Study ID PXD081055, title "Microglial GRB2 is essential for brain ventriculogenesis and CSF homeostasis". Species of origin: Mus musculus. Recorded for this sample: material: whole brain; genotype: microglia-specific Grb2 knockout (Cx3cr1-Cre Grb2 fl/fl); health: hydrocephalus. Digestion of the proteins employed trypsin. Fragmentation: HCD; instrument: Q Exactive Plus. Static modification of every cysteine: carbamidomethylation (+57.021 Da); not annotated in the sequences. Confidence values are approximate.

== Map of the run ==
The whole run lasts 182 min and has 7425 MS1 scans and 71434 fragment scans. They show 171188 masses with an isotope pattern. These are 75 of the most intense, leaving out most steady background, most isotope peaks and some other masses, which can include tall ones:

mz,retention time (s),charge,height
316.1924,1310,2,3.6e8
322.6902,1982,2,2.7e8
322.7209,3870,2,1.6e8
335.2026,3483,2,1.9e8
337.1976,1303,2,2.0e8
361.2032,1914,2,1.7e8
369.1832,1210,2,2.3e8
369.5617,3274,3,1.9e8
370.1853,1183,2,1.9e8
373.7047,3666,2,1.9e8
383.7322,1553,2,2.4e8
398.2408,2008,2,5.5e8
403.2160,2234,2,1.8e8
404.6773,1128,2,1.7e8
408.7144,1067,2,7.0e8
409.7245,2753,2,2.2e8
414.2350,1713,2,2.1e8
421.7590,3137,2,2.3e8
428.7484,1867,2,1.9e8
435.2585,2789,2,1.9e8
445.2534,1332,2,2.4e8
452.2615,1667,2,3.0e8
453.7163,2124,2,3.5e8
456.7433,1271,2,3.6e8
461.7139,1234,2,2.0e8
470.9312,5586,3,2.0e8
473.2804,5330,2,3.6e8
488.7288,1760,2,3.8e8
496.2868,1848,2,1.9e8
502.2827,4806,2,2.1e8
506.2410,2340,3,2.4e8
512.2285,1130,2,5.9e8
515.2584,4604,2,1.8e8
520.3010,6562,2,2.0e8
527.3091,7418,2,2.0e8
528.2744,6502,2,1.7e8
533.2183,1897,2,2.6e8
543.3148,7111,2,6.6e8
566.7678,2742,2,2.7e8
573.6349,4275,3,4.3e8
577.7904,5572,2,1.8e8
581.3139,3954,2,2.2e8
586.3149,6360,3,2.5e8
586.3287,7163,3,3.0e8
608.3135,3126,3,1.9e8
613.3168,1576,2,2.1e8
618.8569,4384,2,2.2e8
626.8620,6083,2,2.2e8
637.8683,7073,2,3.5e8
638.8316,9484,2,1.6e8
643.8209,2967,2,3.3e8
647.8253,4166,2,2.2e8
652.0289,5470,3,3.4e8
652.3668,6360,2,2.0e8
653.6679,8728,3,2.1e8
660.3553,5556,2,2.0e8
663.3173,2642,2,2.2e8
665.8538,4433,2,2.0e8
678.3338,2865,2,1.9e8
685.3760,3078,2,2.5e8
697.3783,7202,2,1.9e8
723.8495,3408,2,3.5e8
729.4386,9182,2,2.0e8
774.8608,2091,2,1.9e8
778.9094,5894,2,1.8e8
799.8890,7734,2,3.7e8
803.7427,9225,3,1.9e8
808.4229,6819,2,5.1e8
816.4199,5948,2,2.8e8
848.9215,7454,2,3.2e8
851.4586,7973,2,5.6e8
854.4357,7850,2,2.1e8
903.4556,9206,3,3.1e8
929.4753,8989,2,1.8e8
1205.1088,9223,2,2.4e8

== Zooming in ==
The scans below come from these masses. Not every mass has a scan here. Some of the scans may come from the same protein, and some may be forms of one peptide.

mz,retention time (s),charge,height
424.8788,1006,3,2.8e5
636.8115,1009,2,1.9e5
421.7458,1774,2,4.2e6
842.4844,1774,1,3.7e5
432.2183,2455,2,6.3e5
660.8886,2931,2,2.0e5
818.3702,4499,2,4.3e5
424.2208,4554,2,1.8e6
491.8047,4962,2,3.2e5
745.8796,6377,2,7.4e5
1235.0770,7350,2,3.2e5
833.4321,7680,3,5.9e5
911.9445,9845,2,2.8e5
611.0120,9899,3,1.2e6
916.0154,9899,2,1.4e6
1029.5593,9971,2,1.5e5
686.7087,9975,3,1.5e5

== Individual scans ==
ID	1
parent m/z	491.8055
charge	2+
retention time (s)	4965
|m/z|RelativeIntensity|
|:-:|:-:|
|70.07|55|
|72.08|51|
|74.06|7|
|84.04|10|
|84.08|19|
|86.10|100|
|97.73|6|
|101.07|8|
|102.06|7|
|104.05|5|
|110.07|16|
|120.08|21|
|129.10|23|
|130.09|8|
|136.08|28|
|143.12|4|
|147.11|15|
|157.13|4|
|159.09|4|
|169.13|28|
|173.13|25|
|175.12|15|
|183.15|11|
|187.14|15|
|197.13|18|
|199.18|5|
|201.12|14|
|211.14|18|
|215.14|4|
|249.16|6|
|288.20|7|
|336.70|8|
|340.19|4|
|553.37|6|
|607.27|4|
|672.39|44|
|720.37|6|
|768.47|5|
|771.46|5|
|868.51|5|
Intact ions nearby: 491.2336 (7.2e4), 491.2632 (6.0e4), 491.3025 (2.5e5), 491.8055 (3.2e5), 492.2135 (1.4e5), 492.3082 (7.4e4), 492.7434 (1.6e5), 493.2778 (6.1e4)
Peak identities:
175.12 → y1 +R
768.47 → y7
215.14 → b2 +TI
197.13 → b2-H2O
74.06 → a1
187.14 → a2
70.07 → Imm-P
84.04 → Imm-Q-NH3
86.10 → Imm-L/I
101.07 → Imm-Q
Best candidate: TIQALALPR (0.45) / LPVPLESVK isolated at M+1 (0.30)
The evidence is split between these peptides.

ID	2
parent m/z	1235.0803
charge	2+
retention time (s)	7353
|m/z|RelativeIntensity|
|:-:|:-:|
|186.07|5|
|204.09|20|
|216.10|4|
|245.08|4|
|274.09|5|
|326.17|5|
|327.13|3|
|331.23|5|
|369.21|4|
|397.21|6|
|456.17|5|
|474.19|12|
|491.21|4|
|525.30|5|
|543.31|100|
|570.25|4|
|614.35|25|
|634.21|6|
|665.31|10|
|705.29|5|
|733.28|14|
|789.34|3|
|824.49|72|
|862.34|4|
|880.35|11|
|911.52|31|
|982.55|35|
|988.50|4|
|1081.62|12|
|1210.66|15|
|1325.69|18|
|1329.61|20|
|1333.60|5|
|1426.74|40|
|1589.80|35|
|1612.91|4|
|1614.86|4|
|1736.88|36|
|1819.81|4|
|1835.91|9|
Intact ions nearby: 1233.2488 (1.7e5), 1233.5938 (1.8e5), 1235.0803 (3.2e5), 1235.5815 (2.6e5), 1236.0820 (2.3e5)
Peak identities:
331.23 → y3 +LAK
543.31 → y5 +PD
614.35 → y6 +A
824.49 → y8 +PL
911.52 → y9 +S
982.55 → y10 +A
1081.62 → y11 +V
1210.66 → y12 +E
1325.69 → y13 +D
1426.74 → y14 +T
1589.80 → y15 +Y
1736.88 → y16 +F
216.10 → b3 +AGS
474.19 → b5 +EE
634.21 → b6 +C
733.28 → b7 +V
880.35 → b8 +F
525.30 → y5-H2O
327.13 → b4-H2O
456.17 → b5-H2O
862.34 → b8-H2O
705.29 → a7
245.08 → int. DE
326.17 → int. PDL
369.21 → int. ASPL
397.21 → int. LAPD
Best candidate: AGSEECVFYTDEVASPLAPDLAK (0.99)

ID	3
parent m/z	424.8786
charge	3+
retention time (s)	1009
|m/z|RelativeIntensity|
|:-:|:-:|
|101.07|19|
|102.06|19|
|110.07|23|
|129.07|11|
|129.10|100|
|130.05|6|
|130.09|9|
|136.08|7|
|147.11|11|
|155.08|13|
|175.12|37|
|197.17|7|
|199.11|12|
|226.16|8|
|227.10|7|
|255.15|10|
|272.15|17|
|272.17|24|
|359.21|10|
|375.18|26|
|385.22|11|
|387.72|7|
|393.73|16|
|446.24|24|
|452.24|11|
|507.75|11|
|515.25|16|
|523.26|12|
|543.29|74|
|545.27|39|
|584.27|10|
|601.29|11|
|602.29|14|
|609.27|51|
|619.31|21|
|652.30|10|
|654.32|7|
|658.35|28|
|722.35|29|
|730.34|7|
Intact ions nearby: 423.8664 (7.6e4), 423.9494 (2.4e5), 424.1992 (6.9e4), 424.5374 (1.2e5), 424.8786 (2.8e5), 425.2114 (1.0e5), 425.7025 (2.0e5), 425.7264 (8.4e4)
Peak identities:
175.12 → y1 +R
272.17 → y2 +P
359.21 → y3 +S
446.24 → y4 +S
543.29 → y5 +P
272.15 → y5 2+
226.16 → b2 +KP
515.25 → b5 +SSD
602.29 → b6 +S
730.34 → b7 +Q
255.15 → y2-NH3
654.32 → y6-NH3
584.27 → b6-H2O
101.07 → Imm-Q
Best candidate: KPSSDSQPSSPR (0.99)

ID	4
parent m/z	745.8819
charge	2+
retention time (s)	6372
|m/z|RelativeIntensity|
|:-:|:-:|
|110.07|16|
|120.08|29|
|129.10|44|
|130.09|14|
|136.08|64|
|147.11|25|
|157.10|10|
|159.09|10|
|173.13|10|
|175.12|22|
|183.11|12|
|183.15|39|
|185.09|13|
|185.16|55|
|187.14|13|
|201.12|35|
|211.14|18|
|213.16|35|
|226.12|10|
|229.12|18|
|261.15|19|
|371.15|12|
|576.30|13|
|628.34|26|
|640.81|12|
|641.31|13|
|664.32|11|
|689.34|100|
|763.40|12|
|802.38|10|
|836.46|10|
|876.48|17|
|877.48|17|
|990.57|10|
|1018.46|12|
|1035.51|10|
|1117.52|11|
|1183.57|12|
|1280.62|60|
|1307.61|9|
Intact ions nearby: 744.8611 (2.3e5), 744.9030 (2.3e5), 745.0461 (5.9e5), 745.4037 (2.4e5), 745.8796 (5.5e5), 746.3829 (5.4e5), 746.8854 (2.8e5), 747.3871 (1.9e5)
Peak identities:
147.11 → y1 +K
261.15 → y2 +N
576.30 → y5 +SEV
1183.57 → y10
1280.62 → y11 +P
640.81 → y11 2+
689.34 → y12 2+ +P
211.14 → b2 +IP
802.38 → b7
129.10 → y1-H2O
130.09 → y1-NH3
183.15 → a2
157.10 → int. PS-CO
173.13 → int. LS-CO
183.11 → int. LS-H2O
185.09 → int. PS
201.12 → int. LS
229.12 → int. EV
120.08 → Imm-F
641.31 → y11 2+ isotope
Best candidate: IPPSEMFLSEVNK (0.99)

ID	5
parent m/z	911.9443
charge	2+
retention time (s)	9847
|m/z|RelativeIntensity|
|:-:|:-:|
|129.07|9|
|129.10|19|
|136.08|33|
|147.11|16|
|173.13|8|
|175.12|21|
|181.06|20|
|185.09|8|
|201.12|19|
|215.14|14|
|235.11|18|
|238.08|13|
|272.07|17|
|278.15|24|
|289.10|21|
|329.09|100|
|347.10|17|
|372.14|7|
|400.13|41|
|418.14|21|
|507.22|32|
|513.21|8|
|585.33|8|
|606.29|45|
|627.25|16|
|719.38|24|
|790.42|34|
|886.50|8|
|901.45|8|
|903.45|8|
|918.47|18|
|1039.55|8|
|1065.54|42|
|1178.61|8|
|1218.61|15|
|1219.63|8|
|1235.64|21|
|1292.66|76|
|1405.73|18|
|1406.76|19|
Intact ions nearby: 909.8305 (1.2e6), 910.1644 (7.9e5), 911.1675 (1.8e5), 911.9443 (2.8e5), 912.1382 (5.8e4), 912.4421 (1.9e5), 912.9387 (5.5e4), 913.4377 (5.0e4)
Peak identities:
147.11 → y1 +K
278.15 → y2 +M
507.22 → y4 +ND
606.29 → y5 +V
719.38 → y6 +I
790.42 → y7 +A
918.47 → y8 +Q
1065.54 → y9 +F
1235.64 → y11 +GL
1292.66 → y12 +G
1405.73 → y13 +L
347.10 → b3 +ECG
418.14 → b4 +A
129.10 → y1-H2O
901.45 → y8-NH3
1218.61 → y11-NH3
272.07 → b2-H2O
329.09 → b3-H2O
400.13 → b4-H2O
513.21 → b5-H2O
627.25 → b7-H2O
129.07 → int. GA
289.10 → int. CGA
Best candidate: ECGALGGLFQAIVNDMK (0.99)

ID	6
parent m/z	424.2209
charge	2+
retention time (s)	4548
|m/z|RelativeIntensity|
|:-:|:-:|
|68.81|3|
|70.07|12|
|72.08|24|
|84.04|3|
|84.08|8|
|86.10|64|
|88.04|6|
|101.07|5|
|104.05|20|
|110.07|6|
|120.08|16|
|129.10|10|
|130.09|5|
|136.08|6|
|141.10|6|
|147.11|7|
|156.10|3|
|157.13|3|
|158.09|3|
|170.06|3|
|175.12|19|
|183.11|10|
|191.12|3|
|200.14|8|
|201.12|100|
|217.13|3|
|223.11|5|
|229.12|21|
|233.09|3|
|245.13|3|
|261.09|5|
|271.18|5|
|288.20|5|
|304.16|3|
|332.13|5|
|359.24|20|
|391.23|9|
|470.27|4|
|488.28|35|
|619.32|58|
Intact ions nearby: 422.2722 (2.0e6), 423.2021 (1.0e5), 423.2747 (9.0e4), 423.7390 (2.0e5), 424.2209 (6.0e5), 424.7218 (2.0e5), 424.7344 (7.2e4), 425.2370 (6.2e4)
Peak identities:
175.12 → y1 +R
288.20 → y2 +I
359.24 → y3 +A
488.28 → y4 +E
619.32 → y5 +M
229.12 → b2 +DL
158.09 → y1-NH3
271.18 → y2-NH3
470.27 → y4-H2O
88.04 → a1
201.12 → a2
217.13 → int. LM-CO
233.09 → int. ME-CO
245.13 → int. LM
261.09 → int. ME
332.13 → int. MEA
84.04 → Imm-E-H2O
86.10 → Imm-L/I
104.05 → Imm-M
Best candidate: DLMEAIR (0.99)

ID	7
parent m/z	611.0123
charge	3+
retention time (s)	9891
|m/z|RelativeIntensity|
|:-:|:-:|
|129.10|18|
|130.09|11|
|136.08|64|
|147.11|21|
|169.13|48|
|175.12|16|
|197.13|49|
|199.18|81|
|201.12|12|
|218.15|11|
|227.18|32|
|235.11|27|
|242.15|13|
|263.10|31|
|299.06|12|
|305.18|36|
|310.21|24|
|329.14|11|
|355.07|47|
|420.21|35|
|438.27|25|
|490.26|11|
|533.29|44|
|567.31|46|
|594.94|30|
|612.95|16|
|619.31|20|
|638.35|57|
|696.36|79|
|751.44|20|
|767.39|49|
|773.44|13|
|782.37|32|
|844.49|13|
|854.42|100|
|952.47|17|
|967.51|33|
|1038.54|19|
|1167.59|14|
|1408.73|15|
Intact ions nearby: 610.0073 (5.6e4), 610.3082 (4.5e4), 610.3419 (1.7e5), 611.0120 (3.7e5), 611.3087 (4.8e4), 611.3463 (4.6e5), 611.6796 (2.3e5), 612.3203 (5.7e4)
Peak identities:
147.11 → y1 +K
218.15 → y2 +A
305.18 → y3 +S
420.21 → y4 +D
533.29 → y5 +L
696.36 → y6 +Y
767.39 → y7 +A
854.42 → y8 +S
967.51 → y9 +L
1038.54 → y10 +A
1167.59 → y11 +E
1408.73 → y13 +LQ
227.18 → b2 +LL
129.10 → y1-H2O
130.09 → y1-NH3
201.12 → y2-NH3
199.18 → a2
169.13 → int. PV-CO
197.13 → int. PV
235.11 → int. AY
242.15 → int. LQ
310.21 → int. LPV
329.14 → int. QEA
438.27 → int. PVLQ
567.31 → int. PVLQE
638.35 → int. PVLQEA
136.08 → Imm-Y
Best candidate: LLPVLQEALSAYLDSAK (0.99)

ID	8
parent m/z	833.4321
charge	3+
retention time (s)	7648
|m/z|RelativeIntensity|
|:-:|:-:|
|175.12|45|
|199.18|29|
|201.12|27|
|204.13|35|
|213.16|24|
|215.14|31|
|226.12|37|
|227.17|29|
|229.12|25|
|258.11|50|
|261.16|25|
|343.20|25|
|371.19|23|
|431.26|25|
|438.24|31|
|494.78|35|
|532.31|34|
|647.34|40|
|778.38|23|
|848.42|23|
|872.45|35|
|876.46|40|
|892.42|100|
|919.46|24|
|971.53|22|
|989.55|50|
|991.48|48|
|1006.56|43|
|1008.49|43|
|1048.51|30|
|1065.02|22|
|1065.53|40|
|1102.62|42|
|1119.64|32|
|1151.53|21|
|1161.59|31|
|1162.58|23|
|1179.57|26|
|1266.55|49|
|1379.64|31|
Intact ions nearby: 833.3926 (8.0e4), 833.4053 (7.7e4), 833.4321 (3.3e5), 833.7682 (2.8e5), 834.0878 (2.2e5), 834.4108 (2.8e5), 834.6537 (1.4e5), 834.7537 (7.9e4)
Peak identities:
204.13 → y2 +GK
431.26 → y4 +NI
532.31 → y5 +T
647.34 → y6 +D
778.38 → y7 +M
892.42 → y8 +N
991.48 → y9 +V
1151.53 → y10 +C
1266.55 → y11 +D
1379.64 → y12 +L
1006.56 → b10
1119.64 → b11 +I
876.46 → b9-NH3
438.24 → b9-H2O 2+
989.55 → b10-NH3
494.78 → b10-H2O 2+
1102.62 → b11-NH3
199.18 → int. LL-CO
201.12 → int. LD-CO
215.14 → int. TI
227.17 → int. LL
229.12 → int. LD
Best candidate: QTAALLHGTIILDCVNMDTNIGK (0.99)

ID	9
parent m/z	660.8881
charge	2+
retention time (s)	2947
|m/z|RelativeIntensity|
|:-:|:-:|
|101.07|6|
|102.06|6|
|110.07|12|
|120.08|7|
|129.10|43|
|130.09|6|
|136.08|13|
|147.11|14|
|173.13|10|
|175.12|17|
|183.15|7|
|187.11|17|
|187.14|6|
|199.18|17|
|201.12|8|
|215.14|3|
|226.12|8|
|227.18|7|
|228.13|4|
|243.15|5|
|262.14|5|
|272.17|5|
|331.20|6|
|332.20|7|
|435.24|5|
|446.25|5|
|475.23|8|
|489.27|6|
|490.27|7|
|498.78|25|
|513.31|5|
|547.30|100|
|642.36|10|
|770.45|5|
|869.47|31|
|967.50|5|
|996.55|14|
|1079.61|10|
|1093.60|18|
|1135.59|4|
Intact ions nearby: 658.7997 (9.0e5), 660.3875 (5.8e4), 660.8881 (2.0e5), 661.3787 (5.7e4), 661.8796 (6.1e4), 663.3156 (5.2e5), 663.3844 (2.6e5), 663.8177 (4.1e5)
Peak identities: nothing assigned
Best candidate: no reliable match

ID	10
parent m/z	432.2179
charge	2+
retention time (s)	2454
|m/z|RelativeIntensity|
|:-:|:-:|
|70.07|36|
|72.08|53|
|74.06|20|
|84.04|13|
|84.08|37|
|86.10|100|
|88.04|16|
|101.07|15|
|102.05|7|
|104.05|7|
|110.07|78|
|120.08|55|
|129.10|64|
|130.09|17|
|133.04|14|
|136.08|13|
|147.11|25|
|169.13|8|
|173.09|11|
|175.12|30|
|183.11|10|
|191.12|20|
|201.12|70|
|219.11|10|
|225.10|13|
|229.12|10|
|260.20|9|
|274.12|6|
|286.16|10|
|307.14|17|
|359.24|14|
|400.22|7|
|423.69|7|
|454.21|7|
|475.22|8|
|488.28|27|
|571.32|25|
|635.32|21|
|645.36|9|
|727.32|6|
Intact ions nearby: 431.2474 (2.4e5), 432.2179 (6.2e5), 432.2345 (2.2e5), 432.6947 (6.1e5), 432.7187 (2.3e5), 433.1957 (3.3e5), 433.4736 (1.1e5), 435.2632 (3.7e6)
Relative to scan 6, this peptide measures about 15.99 Da heavier. The peaks in common include scan 6's b2, y1, y3 and y4. Moved by the same mass: scan 6's y5 to 635.32.
Peak identities:
175.12 → y1 +R
359.24 → y3 +AI
488.28 → y4 +E
635.32 → y5 +M[Oxidation]
229.12 → b2 +DL
571.32 → y5-CH4SO
88.04 → a1
201.12 → a2
400.22 → precursor-CH4SO 2+
84.04 → Imm-E-H2O
86.10 → Imm-L/I
102.05 → Imm-E
104.05 → Imm-M
Best candidate: DLM[Oxidation]EAIR (0.85)

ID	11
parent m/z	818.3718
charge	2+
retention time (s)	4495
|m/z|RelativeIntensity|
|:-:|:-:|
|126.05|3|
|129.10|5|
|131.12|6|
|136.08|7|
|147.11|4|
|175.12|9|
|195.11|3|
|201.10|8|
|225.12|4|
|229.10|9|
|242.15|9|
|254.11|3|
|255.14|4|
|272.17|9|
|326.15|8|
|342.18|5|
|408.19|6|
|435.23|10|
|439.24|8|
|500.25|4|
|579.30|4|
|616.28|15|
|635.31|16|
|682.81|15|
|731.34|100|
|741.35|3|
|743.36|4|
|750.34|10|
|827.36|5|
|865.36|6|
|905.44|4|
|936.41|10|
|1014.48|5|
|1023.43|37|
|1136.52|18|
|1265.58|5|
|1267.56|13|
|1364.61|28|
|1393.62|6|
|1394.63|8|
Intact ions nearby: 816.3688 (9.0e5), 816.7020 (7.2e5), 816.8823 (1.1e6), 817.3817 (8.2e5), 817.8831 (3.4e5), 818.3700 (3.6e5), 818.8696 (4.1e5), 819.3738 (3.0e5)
Peak identities:
175.12 → y1 +R
272.17 → y2 +P
435.23 → y3 +Y
635.31 → y5 +AE
750.34 → y6 +D
865.36 → y7 +D
936.41 → y8 +A
1023.43 → y9 +S
1136.52 → y10 +L
1267.56 → y11 +M
1364.61 → y12 +P
682.81 → y12 2+
731.34 → y13 2+ +P
255.14 → y2-NH3
254.11 → b3-H2O
195.11 → int. PP
201.10 → int. PM-CO
229.10 → int. PM
326.15 → int. PPM
342.18 → int. PML
439.24 → int. PPML
500.25 → int. PMLSA
136.08 → Imm-Y
Best candidate: SSPPMLSADDAEYPR (0.99)

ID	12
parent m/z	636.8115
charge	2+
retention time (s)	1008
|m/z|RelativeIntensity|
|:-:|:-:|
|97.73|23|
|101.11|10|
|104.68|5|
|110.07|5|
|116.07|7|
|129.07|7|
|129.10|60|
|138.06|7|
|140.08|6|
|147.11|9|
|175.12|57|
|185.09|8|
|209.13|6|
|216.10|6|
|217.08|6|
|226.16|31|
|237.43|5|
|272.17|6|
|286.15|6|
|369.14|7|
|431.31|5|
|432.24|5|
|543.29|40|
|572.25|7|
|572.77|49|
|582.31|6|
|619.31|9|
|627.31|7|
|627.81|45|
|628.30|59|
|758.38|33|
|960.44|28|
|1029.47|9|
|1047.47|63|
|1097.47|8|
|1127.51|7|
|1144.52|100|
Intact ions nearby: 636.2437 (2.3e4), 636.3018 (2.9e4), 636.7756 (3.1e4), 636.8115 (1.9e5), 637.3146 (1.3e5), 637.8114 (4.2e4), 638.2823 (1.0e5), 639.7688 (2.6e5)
Same neutral mass as scan 3, in a different charge state and at about the same time. Recurring here: scan 3's b2, y1, y2 and y5.
Peak identities:
175.12 → y1 +R
272.17 → y2 +P
543.29 → y5 +PSS
758.38 → y7 +SQ
960.44 → y9 +SD
1047.47 → y10 +S
1144.52 → y11 +P
572.77 → y11 2+
226.16 → b2 +KP
1029.47 → y10-H2O
1127.51 → y11-NH3
209.13 → b2-NH3
101.11 → a1
627.81 → precursor-H2O 2+
628.30 → precursor-NH3 2+
185.09 → int. PS
216.10 → int. SQ
Best candidate: KPSSDSQPSSPR (0.99)

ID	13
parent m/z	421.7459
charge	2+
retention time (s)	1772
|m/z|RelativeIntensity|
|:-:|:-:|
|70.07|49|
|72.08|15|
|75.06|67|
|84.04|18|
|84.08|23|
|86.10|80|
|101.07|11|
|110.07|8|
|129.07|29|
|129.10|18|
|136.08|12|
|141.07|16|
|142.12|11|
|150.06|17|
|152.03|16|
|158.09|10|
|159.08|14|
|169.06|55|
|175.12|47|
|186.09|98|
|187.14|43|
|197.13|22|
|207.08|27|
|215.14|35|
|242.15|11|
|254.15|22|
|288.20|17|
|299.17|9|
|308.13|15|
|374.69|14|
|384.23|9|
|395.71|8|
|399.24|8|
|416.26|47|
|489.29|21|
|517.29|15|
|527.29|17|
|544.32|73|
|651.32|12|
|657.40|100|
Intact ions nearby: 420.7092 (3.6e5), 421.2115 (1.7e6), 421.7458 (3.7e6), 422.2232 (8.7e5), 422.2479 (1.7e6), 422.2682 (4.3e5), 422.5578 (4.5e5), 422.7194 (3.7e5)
Peak identities:
175.12 → y1 +R
288.20 → y2 +L
416.26 → y3 +Q
544.32 → y4 +Q
657.40 → y5 +L
186.09 → b2 +GQ
299.17 → b3 +L
399.24 → y3-NH3
527.29 → y4-NH3
169.06 → b2-NH3
158.09 → a2
242.15 → int. QL
84.04 → Imm-Q-NH3
86.10 → Imm-L/I
101.07 → Imm-Q
Best candidate: GQLQQLR (0.99)

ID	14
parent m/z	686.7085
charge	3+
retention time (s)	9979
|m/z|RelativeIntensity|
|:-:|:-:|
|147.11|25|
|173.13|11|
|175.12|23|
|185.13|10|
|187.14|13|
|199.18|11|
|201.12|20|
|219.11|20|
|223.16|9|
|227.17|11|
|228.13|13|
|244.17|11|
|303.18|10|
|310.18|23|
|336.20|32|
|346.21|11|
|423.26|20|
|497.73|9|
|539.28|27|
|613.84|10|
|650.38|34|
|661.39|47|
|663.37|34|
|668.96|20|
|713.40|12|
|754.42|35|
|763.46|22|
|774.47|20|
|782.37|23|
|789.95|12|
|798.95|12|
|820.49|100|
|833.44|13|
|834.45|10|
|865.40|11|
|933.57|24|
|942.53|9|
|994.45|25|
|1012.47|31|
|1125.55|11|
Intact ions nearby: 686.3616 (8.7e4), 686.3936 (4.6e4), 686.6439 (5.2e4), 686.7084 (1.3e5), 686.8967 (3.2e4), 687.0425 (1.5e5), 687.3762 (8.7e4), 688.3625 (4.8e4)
Peak identities:
147.11 → y1 +K
310.18 → y2 +Y
423.26 → y3 +L
650.38 → y6 +GGL
763.46 → y7 +L
820.49 → y8 +G
933.57 → y9 +L
539.28 → b6
782.37 → b9 +DGA
1012.47 → b11 +TE
1125.55 → b12 +L
865.40 → b10-H2O
994.45 → b11-H2O
199.18 → int. LL-CO
227.17 → int. LL
228.13 → int. GLG
Best candidate: DPGGVLDGATELLGLGGLLYK (0.99)
Apparently also in the isolation window: VVHLLNDQHLGVVTAATSLITTLAQK/4 at m/z 686.39, with b3 336.20, y3 346.21, y6 661.39, y7 774.47

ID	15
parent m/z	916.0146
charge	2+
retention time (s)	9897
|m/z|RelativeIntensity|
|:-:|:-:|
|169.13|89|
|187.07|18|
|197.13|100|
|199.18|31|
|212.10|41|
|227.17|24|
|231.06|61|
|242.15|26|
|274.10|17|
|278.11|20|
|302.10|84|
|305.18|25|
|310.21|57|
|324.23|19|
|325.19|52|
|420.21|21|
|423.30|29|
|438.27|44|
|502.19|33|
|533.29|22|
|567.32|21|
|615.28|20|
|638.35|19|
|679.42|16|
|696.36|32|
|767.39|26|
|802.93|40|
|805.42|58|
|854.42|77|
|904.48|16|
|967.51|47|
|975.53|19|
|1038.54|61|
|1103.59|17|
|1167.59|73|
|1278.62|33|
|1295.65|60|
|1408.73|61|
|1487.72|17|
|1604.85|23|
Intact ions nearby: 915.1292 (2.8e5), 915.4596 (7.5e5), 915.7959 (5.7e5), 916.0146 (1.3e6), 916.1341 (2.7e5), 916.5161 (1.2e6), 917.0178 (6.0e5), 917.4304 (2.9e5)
The same neutral mass as scan 7, in a different charge state and at about the same time. The peaks in common include scan 7's y5, y6, y7, y8, y9, y10, y11 and y13.
Peak identities:
305.18 → y3 +SAK
420.21 → y4 +D
533.29 → y5 +L
696.36 → y6 +Y
767.39 → y7 +A
854.42 → y8 +S
967.51 → y9 +L
1038.54 → y10 +A
1167.59 → y11 +E
1295.65 → y12 +Q
1408.73 → y13 +L
1604.85 → y15 +PV
802.93 → y15 2+
227.17 → b2 +LL
324.23 → b3 +P
423.30 → b4 +V
1278.62 → y12-NH3
199.18 → a2
169.13 → int. PV-CO
197.13 → int. PV
242.15 → int. LQ
274.10 → int. DSA
310.21 → int. LPV
438.27 → int. PVLQ
567.32 → int. PVLQE
638.35 → int. PVLQEA
Best candidate: LLPVLQEALSAYLDSAK (0.99)

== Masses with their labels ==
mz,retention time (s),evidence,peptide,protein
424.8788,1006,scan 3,KPSSDSQPSSPR,Arhgap39
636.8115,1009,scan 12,KPSSDSQPSSPR,Arhgap39
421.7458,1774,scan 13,GQLQQLR,Srcin1 (or a close relative)
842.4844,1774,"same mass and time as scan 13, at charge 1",GQLQQLR,Srcin1 (or a close relative)
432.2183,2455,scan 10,DLM[Oxidation]EAIR,Mien1
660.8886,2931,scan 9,unknown,-
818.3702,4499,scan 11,SSPPMLSADDAEYPR,Srcin1
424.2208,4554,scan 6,DLMEAIR,Mien1
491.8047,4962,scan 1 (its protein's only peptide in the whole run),TIQALALPR (only a guess),"Inpp5e, if the peptide is right (rests on one peptide)"
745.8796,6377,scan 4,IPPSEMFLSEVNK,Cars1
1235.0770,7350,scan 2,AGSEECVFYTDEVASPLAPDLAK,Mtss2
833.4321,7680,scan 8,QTAALLHGTIILDCVNMDTNIGK,Prune1
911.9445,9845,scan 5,ECGALGGLFQAIVNDMK,Mtss2
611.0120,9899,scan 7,LLPVLQEALSAYLDSAK,Prune1
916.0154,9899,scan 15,LLPVLQEALSAYLDSAK,Prune1
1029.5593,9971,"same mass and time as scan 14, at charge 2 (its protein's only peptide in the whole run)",DPGGVLDGATELLGLGGLLYK,Zmym3 (rests on one peptide)
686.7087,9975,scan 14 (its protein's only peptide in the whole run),DPGGVLDGATELLGLGGLLYK,Zmym3 (rests on one peptide)

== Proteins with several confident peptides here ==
- Scans 2 and 5: 2 peptides of Protein MTSS 2 (Mtss2, Q6P9S0). These scans cover residues 7-23 and 573-595 of its 715 residues.
- Scans 7, 8 and 15: 2 peptides of Exopolyphosphatase PRUNE1 (Prune1, Q8BIW1). These scans cover residues 167-189 and 351-367 of its 454 residues.
- Scans 11 and 13: 2 peptides of SRC kinase signaling inhibitor 1 (Srcin1, Q9QWI6). These scans cover residues 46-60 and 733-739 of its 1250 residues. 1 of the peptides could also come from a close relative.